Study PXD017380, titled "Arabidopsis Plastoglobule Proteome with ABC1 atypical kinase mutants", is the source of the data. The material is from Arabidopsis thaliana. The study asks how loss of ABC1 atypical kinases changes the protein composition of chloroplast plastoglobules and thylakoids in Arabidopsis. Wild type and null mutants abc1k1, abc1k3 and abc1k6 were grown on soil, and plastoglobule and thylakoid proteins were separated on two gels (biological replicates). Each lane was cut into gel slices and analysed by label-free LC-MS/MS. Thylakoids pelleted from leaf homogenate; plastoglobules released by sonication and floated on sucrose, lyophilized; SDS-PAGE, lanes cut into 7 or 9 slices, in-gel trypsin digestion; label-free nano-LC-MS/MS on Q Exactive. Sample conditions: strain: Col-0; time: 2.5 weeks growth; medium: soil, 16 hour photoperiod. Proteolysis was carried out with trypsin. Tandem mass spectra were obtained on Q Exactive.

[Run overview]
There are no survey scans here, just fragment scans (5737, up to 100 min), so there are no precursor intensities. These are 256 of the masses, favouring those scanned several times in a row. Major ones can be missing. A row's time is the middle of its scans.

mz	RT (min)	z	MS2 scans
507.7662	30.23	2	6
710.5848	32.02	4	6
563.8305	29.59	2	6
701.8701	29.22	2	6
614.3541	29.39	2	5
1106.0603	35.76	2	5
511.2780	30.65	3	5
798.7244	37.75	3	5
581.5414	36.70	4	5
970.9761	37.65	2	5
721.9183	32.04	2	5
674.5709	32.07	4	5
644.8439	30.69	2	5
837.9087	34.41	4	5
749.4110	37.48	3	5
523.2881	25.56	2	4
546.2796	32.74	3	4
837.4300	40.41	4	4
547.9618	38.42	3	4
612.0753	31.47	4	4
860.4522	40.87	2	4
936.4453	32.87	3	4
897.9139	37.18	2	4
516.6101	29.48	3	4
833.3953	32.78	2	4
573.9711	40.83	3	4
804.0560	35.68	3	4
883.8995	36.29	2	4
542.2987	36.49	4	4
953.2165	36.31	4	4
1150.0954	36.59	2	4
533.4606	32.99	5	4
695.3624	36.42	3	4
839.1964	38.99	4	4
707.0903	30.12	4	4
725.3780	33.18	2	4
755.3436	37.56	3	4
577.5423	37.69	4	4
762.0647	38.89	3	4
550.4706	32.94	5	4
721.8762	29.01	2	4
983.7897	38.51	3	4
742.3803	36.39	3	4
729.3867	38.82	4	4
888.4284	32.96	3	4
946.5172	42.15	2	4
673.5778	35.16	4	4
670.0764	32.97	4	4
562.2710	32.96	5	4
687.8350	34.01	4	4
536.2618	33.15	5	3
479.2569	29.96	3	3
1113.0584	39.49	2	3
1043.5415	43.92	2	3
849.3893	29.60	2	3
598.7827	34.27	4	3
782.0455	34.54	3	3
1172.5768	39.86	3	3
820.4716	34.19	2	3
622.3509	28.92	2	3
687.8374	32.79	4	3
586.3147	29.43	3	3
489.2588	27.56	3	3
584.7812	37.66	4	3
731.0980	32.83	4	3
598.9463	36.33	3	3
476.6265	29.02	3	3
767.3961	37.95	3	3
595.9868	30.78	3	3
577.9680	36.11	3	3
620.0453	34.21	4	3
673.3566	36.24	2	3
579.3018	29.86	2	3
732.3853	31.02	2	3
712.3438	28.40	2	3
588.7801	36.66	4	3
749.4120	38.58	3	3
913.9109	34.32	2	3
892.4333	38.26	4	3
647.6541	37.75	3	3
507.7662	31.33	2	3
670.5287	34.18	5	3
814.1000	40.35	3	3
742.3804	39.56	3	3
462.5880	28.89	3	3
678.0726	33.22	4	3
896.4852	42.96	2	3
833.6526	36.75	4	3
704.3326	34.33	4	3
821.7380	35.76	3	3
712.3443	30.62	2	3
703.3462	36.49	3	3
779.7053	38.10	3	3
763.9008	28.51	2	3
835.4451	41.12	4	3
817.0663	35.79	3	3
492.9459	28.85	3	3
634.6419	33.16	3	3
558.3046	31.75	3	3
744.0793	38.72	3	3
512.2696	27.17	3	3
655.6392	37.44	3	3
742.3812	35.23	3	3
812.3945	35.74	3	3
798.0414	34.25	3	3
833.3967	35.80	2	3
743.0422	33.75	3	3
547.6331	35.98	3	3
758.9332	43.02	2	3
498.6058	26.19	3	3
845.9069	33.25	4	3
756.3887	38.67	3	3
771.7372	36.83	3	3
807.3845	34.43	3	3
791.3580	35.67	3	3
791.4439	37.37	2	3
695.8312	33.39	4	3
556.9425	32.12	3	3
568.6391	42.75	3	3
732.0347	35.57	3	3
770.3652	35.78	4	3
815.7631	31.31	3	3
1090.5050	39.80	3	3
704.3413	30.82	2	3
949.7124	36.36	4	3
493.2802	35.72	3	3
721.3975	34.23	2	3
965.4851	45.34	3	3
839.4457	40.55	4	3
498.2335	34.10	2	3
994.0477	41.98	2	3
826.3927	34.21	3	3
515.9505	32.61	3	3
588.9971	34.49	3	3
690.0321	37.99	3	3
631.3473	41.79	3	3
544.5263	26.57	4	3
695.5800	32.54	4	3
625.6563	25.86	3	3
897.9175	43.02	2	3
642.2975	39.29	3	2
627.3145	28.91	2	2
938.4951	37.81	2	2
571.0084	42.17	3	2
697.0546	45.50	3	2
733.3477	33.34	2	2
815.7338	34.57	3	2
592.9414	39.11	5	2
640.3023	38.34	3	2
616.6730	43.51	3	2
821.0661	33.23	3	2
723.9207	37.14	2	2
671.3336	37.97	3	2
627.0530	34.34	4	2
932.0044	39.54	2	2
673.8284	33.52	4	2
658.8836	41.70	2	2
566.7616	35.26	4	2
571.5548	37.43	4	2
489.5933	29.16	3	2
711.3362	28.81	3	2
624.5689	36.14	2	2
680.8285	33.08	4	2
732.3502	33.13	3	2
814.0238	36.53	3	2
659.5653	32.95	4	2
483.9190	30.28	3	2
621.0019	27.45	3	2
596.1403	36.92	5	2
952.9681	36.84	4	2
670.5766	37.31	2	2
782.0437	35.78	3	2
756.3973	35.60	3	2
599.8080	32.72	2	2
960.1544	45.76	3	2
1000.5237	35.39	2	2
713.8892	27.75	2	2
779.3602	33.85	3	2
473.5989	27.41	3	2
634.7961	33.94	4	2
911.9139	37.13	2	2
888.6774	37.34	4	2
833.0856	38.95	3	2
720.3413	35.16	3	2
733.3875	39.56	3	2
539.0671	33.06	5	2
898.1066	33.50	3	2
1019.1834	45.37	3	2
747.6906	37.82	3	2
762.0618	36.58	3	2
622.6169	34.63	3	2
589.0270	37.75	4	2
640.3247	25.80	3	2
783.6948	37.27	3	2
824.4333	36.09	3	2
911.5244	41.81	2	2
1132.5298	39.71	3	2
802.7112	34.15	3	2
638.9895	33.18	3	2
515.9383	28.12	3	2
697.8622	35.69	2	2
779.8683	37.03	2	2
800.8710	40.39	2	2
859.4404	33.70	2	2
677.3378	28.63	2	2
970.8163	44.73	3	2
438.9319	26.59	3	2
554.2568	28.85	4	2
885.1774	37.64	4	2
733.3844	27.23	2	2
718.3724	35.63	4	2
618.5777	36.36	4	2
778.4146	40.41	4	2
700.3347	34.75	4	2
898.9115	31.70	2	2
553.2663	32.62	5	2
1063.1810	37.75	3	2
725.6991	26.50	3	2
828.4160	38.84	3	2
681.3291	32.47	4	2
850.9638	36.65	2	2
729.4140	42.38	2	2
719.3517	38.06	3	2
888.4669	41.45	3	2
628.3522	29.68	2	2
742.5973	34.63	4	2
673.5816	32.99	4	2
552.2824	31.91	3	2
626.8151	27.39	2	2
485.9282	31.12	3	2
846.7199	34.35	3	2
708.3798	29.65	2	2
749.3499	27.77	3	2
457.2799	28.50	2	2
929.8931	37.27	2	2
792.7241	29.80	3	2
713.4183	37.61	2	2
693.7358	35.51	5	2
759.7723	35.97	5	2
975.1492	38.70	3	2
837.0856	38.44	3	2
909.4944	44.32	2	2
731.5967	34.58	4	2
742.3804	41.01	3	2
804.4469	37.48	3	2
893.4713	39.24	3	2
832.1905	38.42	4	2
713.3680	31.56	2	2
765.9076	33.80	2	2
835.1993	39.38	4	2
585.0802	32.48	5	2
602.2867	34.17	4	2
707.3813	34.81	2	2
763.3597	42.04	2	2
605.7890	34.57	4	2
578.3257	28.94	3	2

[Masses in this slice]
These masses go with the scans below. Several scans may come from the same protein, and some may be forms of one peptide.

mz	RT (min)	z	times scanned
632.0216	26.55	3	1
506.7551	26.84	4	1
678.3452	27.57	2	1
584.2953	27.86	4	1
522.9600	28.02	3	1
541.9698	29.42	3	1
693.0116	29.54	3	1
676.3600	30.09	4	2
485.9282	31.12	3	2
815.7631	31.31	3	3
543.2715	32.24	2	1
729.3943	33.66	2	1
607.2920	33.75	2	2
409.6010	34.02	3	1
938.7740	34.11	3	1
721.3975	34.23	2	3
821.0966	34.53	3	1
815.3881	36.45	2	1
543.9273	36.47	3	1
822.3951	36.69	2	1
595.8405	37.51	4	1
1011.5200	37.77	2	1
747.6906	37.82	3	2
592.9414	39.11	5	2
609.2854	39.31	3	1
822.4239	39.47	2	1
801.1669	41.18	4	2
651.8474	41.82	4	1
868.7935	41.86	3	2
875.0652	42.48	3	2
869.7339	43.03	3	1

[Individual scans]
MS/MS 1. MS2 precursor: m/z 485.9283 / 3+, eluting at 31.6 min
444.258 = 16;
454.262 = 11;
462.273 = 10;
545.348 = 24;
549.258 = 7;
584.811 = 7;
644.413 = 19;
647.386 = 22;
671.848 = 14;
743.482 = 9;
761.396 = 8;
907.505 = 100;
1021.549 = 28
Proposed peptide: ISSFNPYGKW(ox)IK [75%]
From: Ferredoxin-dependent glutamate synthase 1, chloroplastic/mitochondrial (GLU1, Q9ZNZ7), if the peptide is right
Fragment assignments: 907.51 is y7, 1021.55 is y8, 647.39 is y5, 671.85 is y11(2+), 454.26 is y7(2+), 462.27 is y3, 761.40 is int. PYGKW(ox)I, 549.26 is b5, 584.81 is y9(2+)

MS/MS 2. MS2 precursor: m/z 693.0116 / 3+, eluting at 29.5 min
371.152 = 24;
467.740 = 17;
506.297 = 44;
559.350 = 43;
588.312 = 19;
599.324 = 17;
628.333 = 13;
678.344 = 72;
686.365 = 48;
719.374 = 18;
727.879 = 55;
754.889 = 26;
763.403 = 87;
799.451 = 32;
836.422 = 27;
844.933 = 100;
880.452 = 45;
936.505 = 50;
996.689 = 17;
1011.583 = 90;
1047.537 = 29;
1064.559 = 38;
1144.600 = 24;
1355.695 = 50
Proposed peptide: SETAYAVYQQHLSNRPVN [99%]
From: Ferredoxin-dependent glutamate synthase 1, chloroplastic/mitochondrial (GLU1, Q9ZNZ7)
Fragment assignments: 844.93 is y14(2+), 763.40 is y13(2+), 678.34 is y11(2+), 727.88 is y12(2+), 936.51 is y8, 1355.70 is y11, 686.37 is y6, 880.45 is y15(2+), 1064.56 is y9, 799.45 is y7, 1047.54 is y9-17, 836.42 is y14-17(2+), 754.89 is y13-17(2+), 371.15 is b4-18, 588.31 is y10-17(2+), 719.37 is y12-17(2+), 599.32 is y5

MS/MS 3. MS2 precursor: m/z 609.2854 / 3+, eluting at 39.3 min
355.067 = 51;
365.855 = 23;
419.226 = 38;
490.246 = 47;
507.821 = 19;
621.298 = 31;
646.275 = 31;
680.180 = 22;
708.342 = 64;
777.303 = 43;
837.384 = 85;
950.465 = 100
Proposed peptide: SSEDVQMVIESMASQGK [90%]
From: Ferredoxin-dependent glutamate synthase 1, chloroplastic/mitochondrial (GLU1, Q9ZNZ7)
Fragment assignments: 950.47 is y9, 837.38 is y8, 708.34 is y7, 777.30 is b7, 419.23 is y4, 646.28 is b6, 621.30 is y6

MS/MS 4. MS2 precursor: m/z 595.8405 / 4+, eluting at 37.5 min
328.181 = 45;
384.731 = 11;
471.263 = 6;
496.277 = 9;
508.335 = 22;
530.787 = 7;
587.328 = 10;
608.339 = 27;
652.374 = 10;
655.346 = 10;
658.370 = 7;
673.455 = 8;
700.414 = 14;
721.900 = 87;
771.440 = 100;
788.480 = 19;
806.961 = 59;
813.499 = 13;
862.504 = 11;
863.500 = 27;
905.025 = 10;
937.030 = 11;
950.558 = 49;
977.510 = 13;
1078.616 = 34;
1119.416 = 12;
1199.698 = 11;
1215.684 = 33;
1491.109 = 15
Proposed peptide: PSIPIM(ox)LAVGAVHQHLIQNGLR [95%]
From: Ferredoxin-dependent glutamate synthase 1, chloroplastic/mitochondrial (GLU1, Q9ZNZ7)
Fragment assignments: 771.44 is y14(2+), 721.90 is y13(2+), 806.96 is y15(2+), 950.56 is y8, 1078.62 is y9, 1215.68 is y10, 863.50 is y16(2+), 608.34 is y10(2+), 700.41 is y6, 813.50 is y7, 937.03 is y17(2+), 587.33 is y5, 655.35 is b6, 905.03 is y17-64(2+), 471.26 is int. IPIM(ox)

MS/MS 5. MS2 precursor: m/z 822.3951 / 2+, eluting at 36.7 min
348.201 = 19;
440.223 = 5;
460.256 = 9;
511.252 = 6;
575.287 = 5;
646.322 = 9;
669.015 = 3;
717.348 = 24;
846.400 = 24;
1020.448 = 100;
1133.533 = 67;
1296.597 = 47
Proposed peptide: ALYYLC(pam)EAADDAVR [90%]
From: Ferredoxin-dependent glutamate synthase 1, chloroplastic/mitochondrial (GLU1, Q9ZNZ7)
Fragment assignments: 1020.45 is y9, 1133.53 is y10, 1296.60 is y11, 717.35 is y7, 846.40 is y8, 646.32 is y6, 460.26 is y4, 511.25 is b4, 440.22 is int. LYY, 575.29 is y5

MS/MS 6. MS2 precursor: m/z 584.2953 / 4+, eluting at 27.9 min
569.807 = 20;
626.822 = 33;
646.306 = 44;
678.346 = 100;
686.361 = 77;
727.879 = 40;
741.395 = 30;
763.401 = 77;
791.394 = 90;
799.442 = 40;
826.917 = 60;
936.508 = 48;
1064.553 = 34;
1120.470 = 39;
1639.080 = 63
Against scan 2, the neutral mass is about 257.14 Da heavier. Shared peaks include that scan's y6, y7, y8, y9, y11(2+), y12(2+) and y13(2+).
Proposed peptide: EKSETAYAVYQQHLSNRPVN [90%]
From: Ferredoxin-dependent glutamate synthase 1, chloroplastic/mitochondrial (GLU1, Q9ZNZ7)
Fragment assignments: 678.35 is y11(2+), 686.36 is y6, 763.40 is y13(2+), 936.51 is y8, 646.31 is b6, 799.44 is y7, 727.88 is y12(2+), 1064.55 is y9

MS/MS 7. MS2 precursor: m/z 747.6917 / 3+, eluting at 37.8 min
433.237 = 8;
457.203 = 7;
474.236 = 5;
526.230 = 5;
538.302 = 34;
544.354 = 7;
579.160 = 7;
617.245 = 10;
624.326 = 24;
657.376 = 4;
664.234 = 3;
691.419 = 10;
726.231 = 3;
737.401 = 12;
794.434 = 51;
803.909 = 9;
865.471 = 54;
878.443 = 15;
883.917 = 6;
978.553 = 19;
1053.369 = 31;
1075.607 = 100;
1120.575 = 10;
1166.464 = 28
Proposed peptide: EPTFC(cam)MGDDIPLAGLSQRPH [90%]
From: Ferredoxin-dependent glutamate synthase 1, chloroplastic/mitochondrial (GLU1, Q9ZNZ7)
Fragment assignments: 1075.61 is y10, 865.47 is y8, 794.43 is y7, 538.30 is y10(2+), 1053.37 is b9, 1166.46 is b10, 624.33 is y5, 978.55 is y9, 737.40 is y6, 617.25 is b5-18, 803.91 is y15(2+), 433.24 is y8(2+), 457.20 is b4-18, 883.92 is y16(2+)

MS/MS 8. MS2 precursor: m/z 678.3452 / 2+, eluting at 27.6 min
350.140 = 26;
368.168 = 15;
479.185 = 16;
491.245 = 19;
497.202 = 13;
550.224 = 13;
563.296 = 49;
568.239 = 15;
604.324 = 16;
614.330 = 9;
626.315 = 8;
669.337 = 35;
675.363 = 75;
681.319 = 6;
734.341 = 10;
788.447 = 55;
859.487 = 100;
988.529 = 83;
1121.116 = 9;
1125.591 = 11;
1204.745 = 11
Proposed peptide: ETHEAIAIAMNR [99%]
From: Ferredoxin-dependent glutamate synthase 1, chloroplastic/mitochondrial (GLU1, Q9ZNZ7)
Fragment assignments: 859.49 is y8, 988.53 is y9, 675.36 is y6, 788.45 is y7, 563.30 is y10(2+), 669.34 is p-18(2+), 491.25 is y4, 479.19 is b4-18, 604.32 is y5, 568.24 is b5, 550.22 is b5-18, 497.20 is b4, 1125.59 is y10, 734.34 is b7-18, 681.32 is b6

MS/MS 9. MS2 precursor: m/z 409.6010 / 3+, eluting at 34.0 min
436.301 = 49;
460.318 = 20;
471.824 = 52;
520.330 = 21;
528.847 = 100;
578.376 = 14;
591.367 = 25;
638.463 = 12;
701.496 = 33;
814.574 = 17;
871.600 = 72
Proposed peptide: AVNAGLLKILSK [99%]
From: Ferredoxin-dependent glutamate synthase 1, chloroplastic/mitochondrial (GLU1, Q9ZNZ7)
Fragment assignments: 528.85 is y10(2+), 871.60 is y8, 471.82 is y9(2+), 436.30 is y8(2+), 701.50 is y6, 520.33 is y10-17(2+), 460.32 is y4, 814.57 is y7, 578.38 is y11(2+)

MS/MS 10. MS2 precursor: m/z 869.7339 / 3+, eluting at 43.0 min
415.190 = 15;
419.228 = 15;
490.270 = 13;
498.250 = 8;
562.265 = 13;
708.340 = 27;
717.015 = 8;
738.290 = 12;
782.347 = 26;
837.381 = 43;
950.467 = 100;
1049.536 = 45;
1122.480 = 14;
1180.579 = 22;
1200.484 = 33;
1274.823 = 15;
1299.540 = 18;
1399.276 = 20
Compared with scan 3, the neutral mass is about 781.35 Da heavier. Shared peaks include scan 3's y4, y7, y8 and y9.
Proposed peptide: SQQAFGYSSEDVQMVIESMASQGK [99%]
From: Ferredoxin-dependent glutamate synthase 1, chloroplastic/mitochondrial (GLU1, Q9ZNZ7)
Fragment assignments: 950.47 is y9, 1049.54 is y10, 837.38 is y8, 1200.48 is b11, 708.34 is y7, 782.35 is b7, 1180.58 is y11, 1299.54 is b12, 415.19 is b4, 419.23 is y4, 490.27 is y5, 562.27 is b5

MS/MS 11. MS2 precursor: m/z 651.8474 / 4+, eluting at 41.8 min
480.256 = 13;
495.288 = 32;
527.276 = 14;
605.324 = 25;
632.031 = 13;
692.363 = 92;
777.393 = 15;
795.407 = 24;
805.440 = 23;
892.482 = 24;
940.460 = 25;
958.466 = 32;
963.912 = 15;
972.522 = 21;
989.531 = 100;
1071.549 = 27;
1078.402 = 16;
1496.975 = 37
Proposed peptide: TQHLDLSYLLSSVGTPSLSSTEIR [90%]
From: Ferredoxin-dependent glutamate synthase 1, chloroplastic/mitochondrial (GLU1, Q9ZNZ7)
Fragment assignments: 989.53 is y9, 692.36 is y6, 958.47 is b8, 1071.55 is b9, 940.46 is b8-18, 605.32 is y5, 795.41 is b7, 892.48 is y8, 805.44 is y7, 777.39 is b7-18, 527.28 is b9-18(2+), 480.26 is b4

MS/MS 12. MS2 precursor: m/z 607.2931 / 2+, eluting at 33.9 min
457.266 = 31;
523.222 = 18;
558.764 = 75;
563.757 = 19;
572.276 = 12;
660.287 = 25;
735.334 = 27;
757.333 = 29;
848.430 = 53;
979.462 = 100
Proposed peptide: PHMLYDYFK [99%]
From: Ferredoxin-dependent glutamate synthase 1, chloroplastic/mitochondrial (GLU1, Q9ZNZ7) (or a close relative)
Fragment assignments: 979.46 is y7, 558.76 is y8(2+), 848.43 is y6, 757.33 is b6, 735.33 is y5, 523.22 is int. MLYD, 572.28 is y4

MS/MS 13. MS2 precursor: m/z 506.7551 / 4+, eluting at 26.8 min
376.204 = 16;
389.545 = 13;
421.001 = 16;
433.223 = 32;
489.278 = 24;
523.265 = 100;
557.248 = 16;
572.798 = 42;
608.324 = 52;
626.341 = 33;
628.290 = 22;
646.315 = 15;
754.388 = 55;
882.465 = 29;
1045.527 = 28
Relative to scan 6, this peptide measures about 310.16 Da lighter. Shared peaks include that scan's b6. Moved by the same mass, divided by the ion's charge: that scan's y6 to 376.20 (y3 here), y7 to 489.28 (y4 here), y8 to 626.34 (y5 here), y9 to 754.39 (y6 here), y11(2+) to 523.27 (y8(2+) here).
Proposed peptide: EKSETAYAVYQQHLSNR [99%]
From: Ferredoxin-dependent glutamate synthase 1, chloroplastic/mitochondrial (GLU1, Q9ZNZ7)
Fragment assignments: 523.27 is y8(2+), 754.39 is y6, 608.32 is y10(2+), 572.80 is y9(2+), 626.34 is y5, 433.22 is y7-17(2+), 882.47 is y7, 1045.53 is y8, 489.28 is y4, 628.29 is b6-18, 557.25 is b5-18, 376.20 is y3, 646.32 is b6

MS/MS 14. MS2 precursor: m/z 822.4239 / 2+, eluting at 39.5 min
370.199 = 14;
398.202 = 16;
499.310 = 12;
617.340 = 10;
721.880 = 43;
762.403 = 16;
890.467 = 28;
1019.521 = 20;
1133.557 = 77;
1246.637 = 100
Proposed peptide: SNPVLNEGALEELMK [90%]
From: Ferredoxin-dependent glutamate synthase 1, chloroplastic/mitochondrial (GLU1, Q9ZNZ7)
Fragment assignments: 1246.64 is y11, 1133.56 is y10, 721.88 is y13(2+), 890.47 is y8, 1019.52 is y9, 398.20 is b4, 762.40 is y6

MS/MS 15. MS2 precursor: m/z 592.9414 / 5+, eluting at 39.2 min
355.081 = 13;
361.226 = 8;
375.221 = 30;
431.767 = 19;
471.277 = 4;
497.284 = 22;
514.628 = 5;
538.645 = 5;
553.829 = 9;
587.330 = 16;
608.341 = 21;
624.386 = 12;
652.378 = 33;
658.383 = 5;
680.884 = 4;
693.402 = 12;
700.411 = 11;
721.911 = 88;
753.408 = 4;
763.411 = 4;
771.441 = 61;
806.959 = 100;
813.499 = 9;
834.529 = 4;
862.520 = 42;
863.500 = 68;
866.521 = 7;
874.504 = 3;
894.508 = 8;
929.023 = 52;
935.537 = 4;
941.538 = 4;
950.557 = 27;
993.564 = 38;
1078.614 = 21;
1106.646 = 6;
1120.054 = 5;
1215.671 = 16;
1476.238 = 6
Against scan 4, the neutral mass is about 580.34 Da heavier. The peaks in common include scan 4's y8, y9, y10, y10(2+), y13(2+), y14(2+), y15(2+) and y16(2+).
Proposed peptide: LEPTRPSIPIMLAVGAVHQHLIQNGLR [99%]
From: Ferredoxin-dependent glutamate synthase 1, chloroplastic/mitochondrial (GLU1, Q9ZNZ7)
Fragment assignments: 806.96 is y15(2+), 721.91 is y13(2+), 863.50 is y16(2+), 771.44 is y14(2+), 929.02 is y17(2+), 652.38 is int. PTRPSI, 950.56 is y8, 608.34 is y10(2+), 1078.61 is y9, 587.33 is y5, 1215.67 is y10, 693.40 is y12(2+), 700.41 is y6, 813.50 is y7, 894.51 is b8, 514.63 is y14(3+), 763.41 is b7-18, 874.50 is y24(3+)

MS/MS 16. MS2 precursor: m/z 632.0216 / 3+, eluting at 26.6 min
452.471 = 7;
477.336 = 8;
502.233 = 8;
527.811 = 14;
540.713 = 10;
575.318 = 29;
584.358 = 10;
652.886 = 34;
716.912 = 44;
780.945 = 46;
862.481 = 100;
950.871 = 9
Proposed peptide: AVYQQHLSNRPVNVLR [90%]
From: Ferredoxin-dependent glutamate synthase 1, chloroplastic/mitochondrial (GLU1, Q9ZNZ7)
Fragment assignments: 862.48 is y14(2+), 780.95 is y13(2+), 716.91 is y12(2+), 652.89 is y11(2+), 575.32 is y14(3+), 527.81 is y9(2+), 584.36 is y10(2+)

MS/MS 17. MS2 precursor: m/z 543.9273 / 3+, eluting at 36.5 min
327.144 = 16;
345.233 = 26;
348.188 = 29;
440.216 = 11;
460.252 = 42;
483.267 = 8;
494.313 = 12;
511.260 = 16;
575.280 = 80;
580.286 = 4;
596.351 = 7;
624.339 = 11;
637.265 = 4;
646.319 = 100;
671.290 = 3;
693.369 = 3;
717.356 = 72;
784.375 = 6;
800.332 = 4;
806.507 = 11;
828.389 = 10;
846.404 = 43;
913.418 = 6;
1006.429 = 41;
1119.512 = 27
Against scan 5, this peptide measures about 14.02 Da lighter. The peaks in common include scan 5's b4, y4, y5, y6, y7 and y8. Shifted by that mass: that scan's y9 to 1006.43, y10 to 1119.51.
Proposed peptide: ALYYLC(cam)EAADDAVR [99%]
From: Ferredoxin-dependent glutamate synthase 1, chloroplastic/mitochondrial (GLU1, Q9ZNZ7)
Fragment assignments: 646.32 is y6, 575.28 is y5, 717.36 is y7, 846.40 is y8, 460.25 is y4, 1006.43 is y9, 348.19 is b3, 1119.51 is y10, 511.26 is b4, 624.34 is b5, 440.22 is int. LYY, 828.39 is y8-18, 596.35 is a5, 784.38 is b6, 913.42 is b7

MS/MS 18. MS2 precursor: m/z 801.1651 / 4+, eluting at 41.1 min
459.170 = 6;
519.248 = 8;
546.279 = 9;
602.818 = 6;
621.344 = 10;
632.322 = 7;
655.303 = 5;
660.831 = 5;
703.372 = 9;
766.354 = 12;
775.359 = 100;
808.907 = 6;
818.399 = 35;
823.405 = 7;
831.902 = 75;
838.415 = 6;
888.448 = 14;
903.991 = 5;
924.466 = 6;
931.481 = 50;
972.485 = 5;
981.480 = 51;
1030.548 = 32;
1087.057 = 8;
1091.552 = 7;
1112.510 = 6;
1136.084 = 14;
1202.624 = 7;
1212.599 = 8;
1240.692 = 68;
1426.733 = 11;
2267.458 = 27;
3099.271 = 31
Proposed peptide: KQEVHTN(deam)GPVLDDDILADPLVIDAIENEK [85%]
From: Ferredoxin-dependent glutamate synthase 1, chloroplastic/mitochondrial (GLU1, Q9ZNZ7)
Fragment assignments: 775.36 is b14(2+), 831.90 is b15(2+), 1240.69 is y11, 981.48 is b18(2+), 931.48 is y8, 818.40 is y7, 1030.55 is y9, 888.45 is b16(2+), 1136.08 is b21(2+), 766.35 is b14-18(2+), 1426.73 is y13, 546.28 is b10(2+), 703.37 is y6, 519.25 is y4, 632.32 is y5, 823.41 is b15-17(2+), 1091.55 is b10, 838.42 is b7, 602.82 is b11(2+), 972.49 is b18-18(2+)

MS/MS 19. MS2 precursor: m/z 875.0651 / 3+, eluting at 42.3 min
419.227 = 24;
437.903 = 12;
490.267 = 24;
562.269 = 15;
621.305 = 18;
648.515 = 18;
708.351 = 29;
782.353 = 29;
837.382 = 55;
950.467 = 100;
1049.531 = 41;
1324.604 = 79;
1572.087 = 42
Relative to scan 10, this peptide measures about 15.99 Da heavier. Recurring here: scan 10's b5, b7, y4, y5, y8, y9 and y10.
Proposed peptide: SQQAFGYSSEDVQM(ox)VIESMASQGK [90%]
From: Ferredoxin-dependent glutamate synthase 1, chloroplastic/mitochondrial (GLU1, Q9ZNZ7)
Fragment assignments: 950.47 is y9, 837.38 is y8, 1049.53 is y10, 782.35 is b7, 490.27 is y5, 419.23 is y4, 621.31 is y6, 562.27 is b5

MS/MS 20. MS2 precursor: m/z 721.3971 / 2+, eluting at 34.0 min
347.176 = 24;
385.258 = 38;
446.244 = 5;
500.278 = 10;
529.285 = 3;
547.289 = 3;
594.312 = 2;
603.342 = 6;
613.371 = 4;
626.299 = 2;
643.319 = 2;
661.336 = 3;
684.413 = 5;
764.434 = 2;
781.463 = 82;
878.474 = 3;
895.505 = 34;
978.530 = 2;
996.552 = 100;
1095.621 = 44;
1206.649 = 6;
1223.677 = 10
Proposed peptide: FAQVTNPAIDPLR [99%]
From: Ferredoxin-dependent glutamate synthase 1, chloroplastic/mitochondrial (GLU1, Q9ZNZ7) (or a close relative)
Fragment assignments: 996.55 is y9, 781.46 is y7, 1095.62 is y10, 385.26 is y3, 895.51 is y8, 347.18 is b3, 1223.68 is y11, 603.34 is y11-18(2+), 1206.65 is y11-17, 446.24 is b4, 684.41 is y6, 613.37 is y5, 529.29 is b5-18, 547.29 is b5, 878.47 is y8-17, 661.34 is b6, 764.43 is y7-17, 643.32 is b6-18

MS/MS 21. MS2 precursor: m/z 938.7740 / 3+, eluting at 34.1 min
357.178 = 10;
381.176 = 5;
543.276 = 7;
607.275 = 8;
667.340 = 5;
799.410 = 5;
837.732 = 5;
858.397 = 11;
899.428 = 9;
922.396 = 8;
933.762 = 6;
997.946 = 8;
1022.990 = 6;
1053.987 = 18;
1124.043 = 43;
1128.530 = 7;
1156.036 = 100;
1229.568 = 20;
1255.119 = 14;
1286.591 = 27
Proposed peptide: LENFGFIQFRPGGEYHSNNPEM(ox)SK [90%]
From: Ferredoxin-dependent glutamate synthase 1, chloroplastic/mitochondrial (GLU1, Q9ZNZ7)
Fragment assignments: 1156.04 is y20(2+), 1286.59 is y22(2+), 1229.57 is y21(2+), 1053.99 is y18(2+), 858.40 is y8-64, 357.18 is b3, 922.40 is y8, 607.28 is y5, 543.28 is y5-64

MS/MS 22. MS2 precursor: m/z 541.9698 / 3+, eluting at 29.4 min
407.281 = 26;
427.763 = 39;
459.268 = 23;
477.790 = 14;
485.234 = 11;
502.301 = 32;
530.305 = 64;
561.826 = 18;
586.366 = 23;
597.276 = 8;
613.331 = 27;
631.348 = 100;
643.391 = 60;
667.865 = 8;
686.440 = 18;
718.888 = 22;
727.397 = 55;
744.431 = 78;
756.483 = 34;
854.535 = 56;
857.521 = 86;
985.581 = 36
Proposed peptide: GLTETHQTLIANGLR [99%]
From: Ferredoxin-dependent glutamate synthase 1, chloroplastic/mitochondrial (GLU1, Q9ZNZ7)
Fragment assignments: 857.52 is y8, 530.31 is y5, 643.39 is y6, 727.40 is y13(2+), 985.58 is y9, 756.48 is y7, 459.27 is y4, 718.89 is y13-17(2+), 561.83 is y10(2+), 667.87 is y12-18(2+)

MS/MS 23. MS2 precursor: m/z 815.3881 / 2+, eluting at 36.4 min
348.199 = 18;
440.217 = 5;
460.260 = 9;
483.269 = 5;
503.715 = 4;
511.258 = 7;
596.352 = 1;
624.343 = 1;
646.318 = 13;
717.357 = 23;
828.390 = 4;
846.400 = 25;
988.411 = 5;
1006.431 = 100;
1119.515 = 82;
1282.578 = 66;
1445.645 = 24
The same neutral mass as scan 17, in a different charge state and at about the same time. The peaks in common include scan 17's b4, b5, y6, y7, y8, y9 and y10.
Proposed peptide: ALYYLC(cam)EAADDAVR [99%]
From: Ferredoxin-dependent glutamate synthase 1, chloroplastic/mitochondrial (GLU1, Q9ZNZ7)
Fragment assignments: 1006.43 is y9, 1119.52 is y10, 1282.58 is y11, 846.40 is y8, 1445.65 is y12, 717.36 is y7, 646.32 is y6, 511.26 is b4, 440.22 is int. LYY, 503.72 is y9(2+), 828.39 is y8-18, 624.34 is b5

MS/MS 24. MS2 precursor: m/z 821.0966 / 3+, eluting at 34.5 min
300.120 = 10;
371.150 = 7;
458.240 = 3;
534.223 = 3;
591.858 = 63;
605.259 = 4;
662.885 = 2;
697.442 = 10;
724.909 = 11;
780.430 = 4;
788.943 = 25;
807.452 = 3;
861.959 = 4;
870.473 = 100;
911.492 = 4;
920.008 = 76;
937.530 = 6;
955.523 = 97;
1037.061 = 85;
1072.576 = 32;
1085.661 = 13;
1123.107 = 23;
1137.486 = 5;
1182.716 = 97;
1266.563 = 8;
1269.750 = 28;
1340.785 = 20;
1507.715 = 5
Proposed peptide: SETAYAVYQQH(ox)LSNRPVNVLR [35%]
From: Ferredoxin-dependent glutamate synthase 1, chloroplastic/mitochondrial (GLU1, Q9ZNZ7), if the peptide is right
Fragment assignments: 870.47 is y14(2+), 955.52 is y16(2+), 1037.06 is y17(2+), 920.01 is y15(2+), 1072.58 is y18(2+), 788.94 is y13(2+), 1123.11 is y19(2+), 724.91 is y12(2+), 300.12 is b3-18, 697.44 is y6, 911.49 is y15-17(2+), 780.43 is y13-17(2+), 605.26 is b6-18, 861.96 is y14-17(2+), 534.22 is b5-18

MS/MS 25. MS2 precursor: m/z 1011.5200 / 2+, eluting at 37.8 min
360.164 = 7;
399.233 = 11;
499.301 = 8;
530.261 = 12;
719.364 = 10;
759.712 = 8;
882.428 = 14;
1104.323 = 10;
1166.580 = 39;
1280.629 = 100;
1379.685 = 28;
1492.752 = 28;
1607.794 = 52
Proposed peptide: MIAVDLVNGQVYENTEVK [90%]
From: Ferredoxin-dependent glutamate synthase 1, chloroplastic/mitochondrial (GLU1, Q9ZNZ7)
Fragment assignments: 1280.63 is y11, 1607.79 is y14, 1166.58 is y10, 1492.75 is y13, 1379.69 is y12, 882.43 is y7, 530.26 is b5, 719.36 is y6

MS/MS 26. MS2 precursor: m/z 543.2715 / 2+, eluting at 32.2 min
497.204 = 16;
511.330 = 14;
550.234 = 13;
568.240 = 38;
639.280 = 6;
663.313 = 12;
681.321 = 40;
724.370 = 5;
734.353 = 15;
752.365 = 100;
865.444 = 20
Relative to scan 8, the neutral mass is about 270.15 Da lighter. Recurring here: that scan's b4, b5 and b6.
Proposed peptide: ETHEAIAIAM [99%]
From: Ferredoxin-dependent glutamate synthase 1, chloroplastic/mitochondrial (GLU1, Q9ZNZ7)
Fragment assignments: 752.37 is b7, 681.32 is b6, 568.24 is b5, 865.44 is b8, 497.20 is b4, 734.35 is b7-18, 550.23 is b5-18, 663.31 is b6-18, 724.37 is a7

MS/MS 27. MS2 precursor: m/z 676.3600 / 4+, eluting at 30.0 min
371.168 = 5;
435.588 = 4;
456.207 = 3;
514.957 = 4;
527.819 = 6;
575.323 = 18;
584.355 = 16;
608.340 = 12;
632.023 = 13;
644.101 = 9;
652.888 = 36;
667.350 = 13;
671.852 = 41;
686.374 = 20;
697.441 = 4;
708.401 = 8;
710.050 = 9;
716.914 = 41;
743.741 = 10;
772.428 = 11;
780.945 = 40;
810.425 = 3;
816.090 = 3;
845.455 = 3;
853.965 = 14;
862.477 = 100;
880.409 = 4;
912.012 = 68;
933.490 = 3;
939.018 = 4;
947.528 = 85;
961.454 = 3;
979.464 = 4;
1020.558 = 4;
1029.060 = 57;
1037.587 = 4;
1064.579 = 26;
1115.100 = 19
Relative to scan 6, the neutral mass is about 368.26 Da heavier. Shifted by that mass, divided by the ion's charge: scan 6's y11(2+) to 862.48 (y14(2+) here), y12(2+) to 912.01 (y15(2+) here), y13(2+) to 947.53 (y16(2+) here).
Proposed peptide: EKSETAYAVYQQHLSNRPVNVLR [99%]
From: Ferredoxin-dependent glutamate synthase 1, chloroplastic/mitochondrial (GLU1, Q9ZNZ7)
Fragment assignments: 862.48 is y14(2+), 947.53 is y16(2+), 912.01 is y15(2+), 1029.06 is y17(2+), 716.91 is y12(2+), 671.85 is p-18(4+), 780.95 is y13(2+), 652.89 is y11(2+), 1064.58 is y18(2+), 686.37 is y17(3+), 1115.10 is y19(2+), 575.32 is y14(3+), 584.36 is y10(2+), 853.97 is y14-17(2+), 632.02 is y16(3+), 608.34 is y15(3+), 772.43 is y13-17(2+), 743.74 is y19(3+), 644.10 is y22(4+), 710.05 is y18(3+), 708.40 is y12-17(2+), 527.82 is y9(2+), 1037.59 is y9-17, 1020.56 is y17-17(2+), 880.41 is b8, 697.44 is y6, 979.46 is b9, 939.02 is y16-17(2+), 435.59 is y11(3+), 961.45 is b9-18, 456.21 is b4-18

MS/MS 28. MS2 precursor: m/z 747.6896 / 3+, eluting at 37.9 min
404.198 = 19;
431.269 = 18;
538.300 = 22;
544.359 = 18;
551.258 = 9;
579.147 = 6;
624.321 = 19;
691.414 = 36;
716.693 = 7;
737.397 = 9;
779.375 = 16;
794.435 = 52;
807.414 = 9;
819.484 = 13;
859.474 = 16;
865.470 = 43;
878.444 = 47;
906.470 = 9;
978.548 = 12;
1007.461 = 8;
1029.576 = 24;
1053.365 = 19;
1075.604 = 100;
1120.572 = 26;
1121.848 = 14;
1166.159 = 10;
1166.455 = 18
Same precursor as scan 7 and at about the same time. Shared peaks include that scan's b10, y5, y6, y7, y8, y9, y10 and y10(2+).
Proposed peptide: EPTFC(cam)MGDDIPLAGLSQRPH [90%]
From: Ferredoxin-dependent glutamate synthase 1, chloroplastic/mitochondrial (GLU1, Q9ZNZ7)
Fragment assignments: 1075.60 is y10, 794.44 is y7, 865.47 is y8, 538.30 is y10(2+), 1053.37 is b9, 624.32 is y5, 1166.46 is b10, 978.55 is y9, 737.40 is y6

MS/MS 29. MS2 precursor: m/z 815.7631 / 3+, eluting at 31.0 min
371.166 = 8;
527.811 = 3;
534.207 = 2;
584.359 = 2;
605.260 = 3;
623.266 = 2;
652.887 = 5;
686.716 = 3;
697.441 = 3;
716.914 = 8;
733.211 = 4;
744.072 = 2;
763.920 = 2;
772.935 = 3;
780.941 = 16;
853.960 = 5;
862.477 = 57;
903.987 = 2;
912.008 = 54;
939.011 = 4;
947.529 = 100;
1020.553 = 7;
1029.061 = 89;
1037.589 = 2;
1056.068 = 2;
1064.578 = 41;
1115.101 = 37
Relative to scan 27, this peptide measures about 257.14 Da lighter. The peaks in common include that scan's y12(2+), y13(2+), y14(2+), y15(2+), y16(2+), y17(2+), y18(2+) and y19(2+). Moved by the same mass: scan 27's b8 to 623.27 (b6 here).
Proposed peptide: SETAYAVYQQHLSNRPVNVLR [99%]
From: Ferredoxin-dependent glutamate synthase 1, chloroplastic/mitochondrial (GLU1, Q9ZNZ7)
Fragment assignments: 947.53 is y16(2+), 1029.06 is y17(2+), 862.48 is y14(2+), 912.01 is y15(2+), 1064.58 is y18(2+), 1115.10 is y19(2+), 780.94 is y13(2+), 716.91 is y12(2+), 1020.55 is y17-17(2+), 853.96 is y14-17(2+), 652.89 is y11(2+), 939.01 is y16-17(2+), 605.26 is b6-18, 697.44 is y6, 527.81 is y9(2+), 1056.07 is y18-17(2+), 1037.59 is y9-17, 623.27 is b6, 584.36 is y10(2+)

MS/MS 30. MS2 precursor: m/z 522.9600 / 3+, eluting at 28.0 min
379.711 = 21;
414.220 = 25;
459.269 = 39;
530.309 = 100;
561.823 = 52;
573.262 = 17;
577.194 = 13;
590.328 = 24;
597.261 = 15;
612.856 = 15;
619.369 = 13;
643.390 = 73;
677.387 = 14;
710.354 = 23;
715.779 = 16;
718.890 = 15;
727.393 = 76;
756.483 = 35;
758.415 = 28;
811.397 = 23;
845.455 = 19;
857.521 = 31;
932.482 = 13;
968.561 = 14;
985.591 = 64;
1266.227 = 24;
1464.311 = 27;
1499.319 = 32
Relative to scan 22, the neutral mass is about 57.03 Da lighter. Recurring here: scan 22's y4, y5, y6, y7, y8, y9, y10(2+) and y13(2+).
Proposed peptide: LTETHQTLIANGLR [99%]
From: Ferredoxin-dependent glutamate synthase 1, chloroplastic/mitochondrial (GLU1, Q9ZNZ7)
Fragment assignments: 530.31 is y5, 727.39 is y13(2+), 643.39 is y6, 985.59 is y9, 561.82 is y10(2+), 459.27 is y4, 756.48 is y7, 857.52 is y8, 710.35 is b6, 811.40 is b7, 718.89 is y13-17(2+), 968.56 is y9-17

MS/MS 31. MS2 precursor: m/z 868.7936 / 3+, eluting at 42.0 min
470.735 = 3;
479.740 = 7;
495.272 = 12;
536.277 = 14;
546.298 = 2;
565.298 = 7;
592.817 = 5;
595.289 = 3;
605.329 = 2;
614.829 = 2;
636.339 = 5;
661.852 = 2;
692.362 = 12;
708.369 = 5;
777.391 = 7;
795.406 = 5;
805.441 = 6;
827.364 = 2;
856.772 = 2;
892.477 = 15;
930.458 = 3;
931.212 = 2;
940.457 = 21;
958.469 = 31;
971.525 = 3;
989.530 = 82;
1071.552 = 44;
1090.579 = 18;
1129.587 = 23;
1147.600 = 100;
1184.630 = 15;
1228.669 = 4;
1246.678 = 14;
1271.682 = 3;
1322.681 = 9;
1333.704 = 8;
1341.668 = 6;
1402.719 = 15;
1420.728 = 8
The same neutral mass as scan 11, at another charge and at about the same time. The peaks in common include that scan's b7, b8, b9, y5, y6, y7, y8 and y9.
Proposed peptide: TQHLDLSYLLSSVGTPSLSSTEIR [99%]
From: Ferredoxin-dependent glutamate synthase 1, chloroplastic/mitochondrial (GLU1, Q9ZNZ7)
Fragment assignments: 1147.60 is y11, 989.53 is y9, 1071.55 is b9, 958.47 is b8, 1129.59 is y11-18, 940.46 is b8-18, 1090.58 is y10, 1184.63 is b10, 1402.72 is y14-18, 892.48 is y8, 536.28 is b9(2+), 1246.68 is y12, 692.36 is y6, 495.27 is y9(2+), 1420.73 is y14, 1333.70 is y13, 479.74 is b8(2+), 777.39 is b7-18, 565.30 is y11-18(2+), 1341.67 is b12-17, 805.44 is y7, 708.37 is b6, 636.34 is b11(2+), 592.82 is b10(2+), 795.41 is b7, 1228.67 is y12-18, 1271.68 is b11, 971.53 is y9-18, 470.74 is b8-18(2+), 595.29 is b5, 605.33 is y5, 614.83 is y12-18(2+)

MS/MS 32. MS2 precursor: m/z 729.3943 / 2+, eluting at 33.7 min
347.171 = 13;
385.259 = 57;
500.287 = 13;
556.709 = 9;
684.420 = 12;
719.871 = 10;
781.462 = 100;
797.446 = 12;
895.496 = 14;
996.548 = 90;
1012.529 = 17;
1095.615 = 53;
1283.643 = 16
Proposed peptide: unassigned

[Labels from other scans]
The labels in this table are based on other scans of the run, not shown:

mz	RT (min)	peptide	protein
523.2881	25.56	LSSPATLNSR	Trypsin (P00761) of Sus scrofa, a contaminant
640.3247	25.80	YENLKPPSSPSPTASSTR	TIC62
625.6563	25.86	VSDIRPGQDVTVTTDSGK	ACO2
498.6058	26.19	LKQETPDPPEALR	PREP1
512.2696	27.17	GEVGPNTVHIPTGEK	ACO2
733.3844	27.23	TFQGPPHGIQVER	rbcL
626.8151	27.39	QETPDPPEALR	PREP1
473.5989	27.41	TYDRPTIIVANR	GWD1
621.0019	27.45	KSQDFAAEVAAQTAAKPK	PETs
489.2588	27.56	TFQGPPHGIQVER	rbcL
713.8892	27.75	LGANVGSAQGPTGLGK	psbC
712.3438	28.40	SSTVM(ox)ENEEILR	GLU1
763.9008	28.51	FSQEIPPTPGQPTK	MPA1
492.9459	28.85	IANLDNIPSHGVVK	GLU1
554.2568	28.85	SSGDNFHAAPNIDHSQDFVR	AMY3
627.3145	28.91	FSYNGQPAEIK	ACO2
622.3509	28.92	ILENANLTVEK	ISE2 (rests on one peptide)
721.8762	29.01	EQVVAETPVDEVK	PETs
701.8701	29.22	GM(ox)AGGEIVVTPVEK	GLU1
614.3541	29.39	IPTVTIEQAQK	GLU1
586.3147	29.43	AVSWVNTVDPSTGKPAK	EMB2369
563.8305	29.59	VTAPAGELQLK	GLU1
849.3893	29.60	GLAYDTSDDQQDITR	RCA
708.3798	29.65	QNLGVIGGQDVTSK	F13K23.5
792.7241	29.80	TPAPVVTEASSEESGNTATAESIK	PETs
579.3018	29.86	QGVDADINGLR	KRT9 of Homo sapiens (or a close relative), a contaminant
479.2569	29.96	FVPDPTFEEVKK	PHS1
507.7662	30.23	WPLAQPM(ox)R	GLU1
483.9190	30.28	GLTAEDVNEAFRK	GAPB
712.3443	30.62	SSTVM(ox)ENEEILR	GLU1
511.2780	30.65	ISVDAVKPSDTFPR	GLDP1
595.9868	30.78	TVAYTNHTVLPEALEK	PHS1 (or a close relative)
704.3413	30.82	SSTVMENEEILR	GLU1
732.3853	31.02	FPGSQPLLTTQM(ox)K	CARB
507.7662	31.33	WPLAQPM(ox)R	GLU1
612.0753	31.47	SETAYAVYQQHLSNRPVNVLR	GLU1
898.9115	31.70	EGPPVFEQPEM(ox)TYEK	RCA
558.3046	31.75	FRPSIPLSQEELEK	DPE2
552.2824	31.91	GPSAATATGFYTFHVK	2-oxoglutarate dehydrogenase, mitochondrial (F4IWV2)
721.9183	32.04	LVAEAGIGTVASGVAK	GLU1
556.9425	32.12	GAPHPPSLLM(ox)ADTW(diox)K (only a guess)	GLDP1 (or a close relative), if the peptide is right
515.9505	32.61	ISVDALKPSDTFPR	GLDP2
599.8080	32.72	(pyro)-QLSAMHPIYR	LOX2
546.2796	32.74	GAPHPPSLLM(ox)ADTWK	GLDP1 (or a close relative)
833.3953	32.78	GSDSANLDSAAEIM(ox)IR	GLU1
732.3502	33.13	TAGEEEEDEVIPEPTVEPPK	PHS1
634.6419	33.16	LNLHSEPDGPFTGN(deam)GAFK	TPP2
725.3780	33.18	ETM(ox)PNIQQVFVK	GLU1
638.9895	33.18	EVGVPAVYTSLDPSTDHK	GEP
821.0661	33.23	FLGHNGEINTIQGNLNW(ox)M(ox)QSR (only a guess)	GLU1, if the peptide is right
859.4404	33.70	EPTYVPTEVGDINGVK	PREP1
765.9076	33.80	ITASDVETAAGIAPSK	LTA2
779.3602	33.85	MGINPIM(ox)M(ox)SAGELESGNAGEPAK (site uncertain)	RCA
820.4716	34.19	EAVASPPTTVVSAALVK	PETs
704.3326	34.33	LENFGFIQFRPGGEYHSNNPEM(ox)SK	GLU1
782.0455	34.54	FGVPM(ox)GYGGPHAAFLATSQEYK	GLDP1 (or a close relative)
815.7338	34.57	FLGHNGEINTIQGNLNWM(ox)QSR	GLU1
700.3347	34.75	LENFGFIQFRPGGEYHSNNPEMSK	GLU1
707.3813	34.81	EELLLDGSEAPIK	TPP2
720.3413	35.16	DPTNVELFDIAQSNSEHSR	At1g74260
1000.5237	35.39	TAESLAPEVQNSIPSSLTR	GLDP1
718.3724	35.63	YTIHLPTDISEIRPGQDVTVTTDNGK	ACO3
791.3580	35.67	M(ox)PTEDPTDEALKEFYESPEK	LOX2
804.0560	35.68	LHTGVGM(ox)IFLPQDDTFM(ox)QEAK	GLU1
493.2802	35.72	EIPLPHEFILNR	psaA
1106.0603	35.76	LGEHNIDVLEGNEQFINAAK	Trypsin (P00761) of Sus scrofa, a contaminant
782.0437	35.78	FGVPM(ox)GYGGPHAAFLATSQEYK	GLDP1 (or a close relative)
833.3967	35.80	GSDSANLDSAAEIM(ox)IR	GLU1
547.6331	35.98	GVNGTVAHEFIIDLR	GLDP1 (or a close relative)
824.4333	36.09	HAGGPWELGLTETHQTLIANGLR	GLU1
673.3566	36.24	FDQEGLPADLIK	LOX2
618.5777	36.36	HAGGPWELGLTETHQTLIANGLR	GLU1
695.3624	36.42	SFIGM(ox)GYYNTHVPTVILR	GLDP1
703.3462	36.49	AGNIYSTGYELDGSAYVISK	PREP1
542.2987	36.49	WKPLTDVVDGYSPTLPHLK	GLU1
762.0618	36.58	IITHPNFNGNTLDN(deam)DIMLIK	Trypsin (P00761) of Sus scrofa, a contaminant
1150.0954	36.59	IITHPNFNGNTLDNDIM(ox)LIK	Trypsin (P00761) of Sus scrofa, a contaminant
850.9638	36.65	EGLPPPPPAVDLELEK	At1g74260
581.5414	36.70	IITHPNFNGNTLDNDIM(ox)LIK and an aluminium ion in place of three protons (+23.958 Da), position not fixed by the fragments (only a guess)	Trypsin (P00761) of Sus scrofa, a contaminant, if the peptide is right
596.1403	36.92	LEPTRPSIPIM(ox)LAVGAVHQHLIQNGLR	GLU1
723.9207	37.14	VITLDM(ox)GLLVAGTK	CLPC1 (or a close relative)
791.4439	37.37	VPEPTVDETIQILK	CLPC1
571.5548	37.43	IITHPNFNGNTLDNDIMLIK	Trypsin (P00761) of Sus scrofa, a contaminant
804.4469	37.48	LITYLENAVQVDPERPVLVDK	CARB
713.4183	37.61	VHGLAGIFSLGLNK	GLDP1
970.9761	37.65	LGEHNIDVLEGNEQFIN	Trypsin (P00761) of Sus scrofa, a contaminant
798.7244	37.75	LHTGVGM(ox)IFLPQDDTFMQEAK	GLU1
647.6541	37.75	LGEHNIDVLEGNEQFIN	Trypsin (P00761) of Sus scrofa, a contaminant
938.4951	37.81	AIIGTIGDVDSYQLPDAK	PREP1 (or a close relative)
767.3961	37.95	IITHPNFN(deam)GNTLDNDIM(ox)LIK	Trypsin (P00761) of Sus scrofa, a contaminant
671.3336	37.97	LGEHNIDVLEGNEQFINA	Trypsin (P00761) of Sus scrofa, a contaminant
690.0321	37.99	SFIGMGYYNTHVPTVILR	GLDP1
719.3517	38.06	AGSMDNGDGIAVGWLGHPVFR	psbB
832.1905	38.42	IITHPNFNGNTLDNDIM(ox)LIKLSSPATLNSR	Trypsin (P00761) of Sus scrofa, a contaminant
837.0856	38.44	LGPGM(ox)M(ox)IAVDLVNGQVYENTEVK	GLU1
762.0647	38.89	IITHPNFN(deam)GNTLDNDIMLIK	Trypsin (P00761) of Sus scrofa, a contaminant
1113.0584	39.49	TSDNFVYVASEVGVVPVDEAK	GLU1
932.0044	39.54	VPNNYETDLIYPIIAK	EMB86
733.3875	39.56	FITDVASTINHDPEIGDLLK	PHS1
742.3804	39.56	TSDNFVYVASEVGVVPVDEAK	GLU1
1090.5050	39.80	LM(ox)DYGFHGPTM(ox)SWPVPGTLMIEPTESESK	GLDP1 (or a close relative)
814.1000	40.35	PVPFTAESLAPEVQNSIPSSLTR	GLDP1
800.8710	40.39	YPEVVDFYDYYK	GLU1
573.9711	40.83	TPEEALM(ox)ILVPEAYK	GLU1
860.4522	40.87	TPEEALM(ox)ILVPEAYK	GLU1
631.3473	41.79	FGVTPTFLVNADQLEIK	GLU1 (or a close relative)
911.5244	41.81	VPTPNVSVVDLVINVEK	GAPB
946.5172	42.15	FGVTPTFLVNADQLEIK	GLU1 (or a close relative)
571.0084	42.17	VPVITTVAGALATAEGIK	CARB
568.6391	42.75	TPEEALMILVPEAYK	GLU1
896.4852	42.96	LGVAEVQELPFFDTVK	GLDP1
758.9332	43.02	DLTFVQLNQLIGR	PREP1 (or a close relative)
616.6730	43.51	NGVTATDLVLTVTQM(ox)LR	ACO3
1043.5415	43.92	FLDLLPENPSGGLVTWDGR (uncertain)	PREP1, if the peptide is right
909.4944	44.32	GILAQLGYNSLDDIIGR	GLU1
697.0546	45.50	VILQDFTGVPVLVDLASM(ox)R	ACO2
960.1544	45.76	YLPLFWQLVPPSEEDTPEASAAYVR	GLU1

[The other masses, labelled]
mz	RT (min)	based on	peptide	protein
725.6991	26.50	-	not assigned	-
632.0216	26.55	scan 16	AVYQQHLSNRPVNVLR	GLU1
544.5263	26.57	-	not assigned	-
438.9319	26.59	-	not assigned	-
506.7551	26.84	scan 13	EKSETAYAVYQQHLSNR	GLU1
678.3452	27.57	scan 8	ETHEAIAIAMNR	GLU1
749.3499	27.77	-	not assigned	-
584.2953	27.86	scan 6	EKSETAYAVYQQHLSNRPVN	GLU1
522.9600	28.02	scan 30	LTETHQTLIANGLR	GLU1
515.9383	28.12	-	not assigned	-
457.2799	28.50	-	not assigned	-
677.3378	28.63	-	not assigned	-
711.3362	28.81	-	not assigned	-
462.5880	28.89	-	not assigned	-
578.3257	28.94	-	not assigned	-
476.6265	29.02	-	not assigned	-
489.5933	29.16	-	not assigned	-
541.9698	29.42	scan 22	GLTETHQTLIANGLR	GLU1
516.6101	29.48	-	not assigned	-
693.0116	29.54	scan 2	SETAYAVYQQHLSNRPVN	GLU1
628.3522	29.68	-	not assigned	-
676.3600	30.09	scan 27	EKSETAYAVYQQHLSNRPVNVLR	GLU1
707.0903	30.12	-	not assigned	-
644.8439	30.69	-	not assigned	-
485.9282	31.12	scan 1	ISSFNPYGKW(ox)IK (uncertain)	GLU1, if the peptide is right
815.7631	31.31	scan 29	SETAYAVYQQHLSNRPVNVLR	GLU1
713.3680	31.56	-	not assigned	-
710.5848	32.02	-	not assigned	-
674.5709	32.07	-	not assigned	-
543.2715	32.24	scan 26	ETHEAIAIAM	GLU1
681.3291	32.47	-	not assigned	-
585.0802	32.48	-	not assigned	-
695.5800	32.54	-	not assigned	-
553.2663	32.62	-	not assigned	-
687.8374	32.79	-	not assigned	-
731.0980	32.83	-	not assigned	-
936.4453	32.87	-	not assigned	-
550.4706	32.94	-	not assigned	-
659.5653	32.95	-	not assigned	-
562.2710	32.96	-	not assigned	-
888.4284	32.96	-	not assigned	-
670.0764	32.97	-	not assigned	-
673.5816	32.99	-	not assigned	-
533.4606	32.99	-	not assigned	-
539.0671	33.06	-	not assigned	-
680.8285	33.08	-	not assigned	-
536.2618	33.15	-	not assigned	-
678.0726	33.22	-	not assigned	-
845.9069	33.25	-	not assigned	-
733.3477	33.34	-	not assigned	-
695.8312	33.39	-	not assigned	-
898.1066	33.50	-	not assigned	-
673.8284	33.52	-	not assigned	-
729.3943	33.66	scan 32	not assigned	-
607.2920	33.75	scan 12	PHMLYDYFK	GLU1 (or a close relative)
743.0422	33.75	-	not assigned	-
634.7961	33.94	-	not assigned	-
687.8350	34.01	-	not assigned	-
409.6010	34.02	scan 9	AVNAGLLKILSK	GLU1
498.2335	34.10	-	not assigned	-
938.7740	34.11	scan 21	LENFGFIQFRPGGEYHSNNPEM(ox)SK	GLU1
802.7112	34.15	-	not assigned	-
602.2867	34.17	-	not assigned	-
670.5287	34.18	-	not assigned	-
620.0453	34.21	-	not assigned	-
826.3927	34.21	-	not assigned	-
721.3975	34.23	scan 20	FAQVTNPAIDPLR	GLU1 (or a close relative)
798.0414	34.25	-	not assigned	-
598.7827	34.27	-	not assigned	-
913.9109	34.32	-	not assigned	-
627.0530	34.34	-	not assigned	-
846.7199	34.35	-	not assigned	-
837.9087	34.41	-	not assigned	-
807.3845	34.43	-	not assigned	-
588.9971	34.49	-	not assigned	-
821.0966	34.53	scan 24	SETAYAVYQQH(ox)LSNRPVNVLR (only a guess)	GLU1, if the peptide is right
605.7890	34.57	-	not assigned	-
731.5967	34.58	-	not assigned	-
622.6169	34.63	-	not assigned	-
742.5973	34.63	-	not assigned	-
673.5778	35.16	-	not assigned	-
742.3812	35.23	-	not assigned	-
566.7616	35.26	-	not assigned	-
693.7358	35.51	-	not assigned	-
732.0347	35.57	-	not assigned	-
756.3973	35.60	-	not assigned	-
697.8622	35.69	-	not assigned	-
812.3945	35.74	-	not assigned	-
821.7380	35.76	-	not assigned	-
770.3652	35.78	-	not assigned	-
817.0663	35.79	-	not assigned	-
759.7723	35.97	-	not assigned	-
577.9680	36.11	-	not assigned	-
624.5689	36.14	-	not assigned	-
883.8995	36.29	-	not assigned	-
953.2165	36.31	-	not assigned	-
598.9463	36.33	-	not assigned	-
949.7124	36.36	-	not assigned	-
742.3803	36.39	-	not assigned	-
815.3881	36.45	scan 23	ALYYLC(cam)EAADDAVR	GLU1
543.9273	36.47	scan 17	ALYYLC(cam)EAADDAVR	GLU1
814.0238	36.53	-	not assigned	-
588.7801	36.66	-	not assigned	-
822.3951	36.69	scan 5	ALYYLC(pam)EAADDAVR	GLU1
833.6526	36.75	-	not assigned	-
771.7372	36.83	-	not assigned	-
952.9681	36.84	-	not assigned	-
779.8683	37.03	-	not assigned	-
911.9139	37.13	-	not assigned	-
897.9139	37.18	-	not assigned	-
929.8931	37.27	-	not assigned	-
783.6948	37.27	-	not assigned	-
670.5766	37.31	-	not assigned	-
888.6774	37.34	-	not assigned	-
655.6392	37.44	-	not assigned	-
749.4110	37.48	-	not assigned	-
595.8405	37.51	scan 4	PSIPIM(ox)LAVGAVHQHLIQNGLR	GLU1
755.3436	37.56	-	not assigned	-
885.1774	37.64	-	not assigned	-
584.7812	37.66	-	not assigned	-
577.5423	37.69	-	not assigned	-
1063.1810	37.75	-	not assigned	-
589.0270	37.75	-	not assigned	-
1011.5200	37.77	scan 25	MIAVDLVNGQVYENTEVK	GLU1
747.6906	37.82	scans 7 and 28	EPTFC(cam)MGDDIPLAGLSQRPH	GLU1
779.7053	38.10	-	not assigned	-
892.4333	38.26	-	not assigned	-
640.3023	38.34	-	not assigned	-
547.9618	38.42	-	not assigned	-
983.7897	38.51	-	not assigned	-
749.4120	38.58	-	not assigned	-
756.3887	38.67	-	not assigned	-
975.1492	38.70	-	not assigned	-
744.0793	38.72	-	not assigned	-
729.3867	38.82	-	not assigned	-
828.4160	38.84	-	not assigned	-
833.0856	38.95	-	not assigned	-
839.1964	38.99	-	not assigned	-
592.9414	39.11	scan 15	LEPTRPSIPIMLAVGAVHQHLIQNGLR	GLU1
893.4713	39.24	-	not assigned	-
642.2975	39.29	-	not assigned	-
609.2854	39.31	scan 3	SSEDVQMVIESMASQGK	GLU1
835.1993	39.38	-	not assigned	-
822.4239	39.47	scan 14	SNPVLNEGALEELMK	GLU1
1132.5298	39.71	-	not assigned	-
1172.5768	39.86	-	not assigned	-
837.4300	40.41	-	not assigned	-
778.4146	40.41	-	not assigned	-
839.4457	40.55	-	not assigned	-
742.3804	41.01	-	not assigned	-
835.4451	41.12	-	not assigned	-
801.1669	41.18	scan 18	KQEVHTN(deam)GPVLDDDILADPLVIDAIENEK	GLU1
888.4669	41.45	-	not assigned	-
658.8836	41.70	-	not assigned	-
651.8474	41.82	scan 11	TQHLDLSYLLSSVGTPSLSSTEIR	GLU1
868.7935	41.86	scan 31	TQHLDLSYLLSSVGTPSLSSTEIR	GLU1
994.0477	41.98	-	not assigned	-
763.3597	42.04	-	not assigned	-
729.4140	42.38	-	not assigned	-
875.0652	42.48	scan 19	SQQAFGYSSEDVQM(ox)VIESMASQGK	GLU1
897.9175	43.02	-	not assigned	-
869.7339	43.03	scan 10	SQQAFGYSSEDVQMVIESMASQGK	GLU1
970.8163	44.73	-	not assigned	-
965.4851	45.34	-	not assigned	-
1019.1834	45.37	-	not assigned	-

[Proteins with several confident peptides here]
- Scans 2, 3, 4, 5, 6, 7, 8, 9, 10, 11, 12, 13, 14, 15, 16, 17, 18, 19, 20, 21, 22, 23, 25, 26, 27, 28, 29, 30 and 31: 24 peptides of Ferredoxin-dependent glutamate synthase 1, chloroplastic/mitochondrial (GLU1, Q9ZNZ7). These scans cover residues 499-516, 555-605, 608-620, 651-665, 691-704, 719-745, 816-827, 891-914, 922-944, 984-995, 1183-1197 and 1313-1365 of its 1622 residues. 2 of the peptides could also come from a close relative. Scans 1 and 24 may belong here too.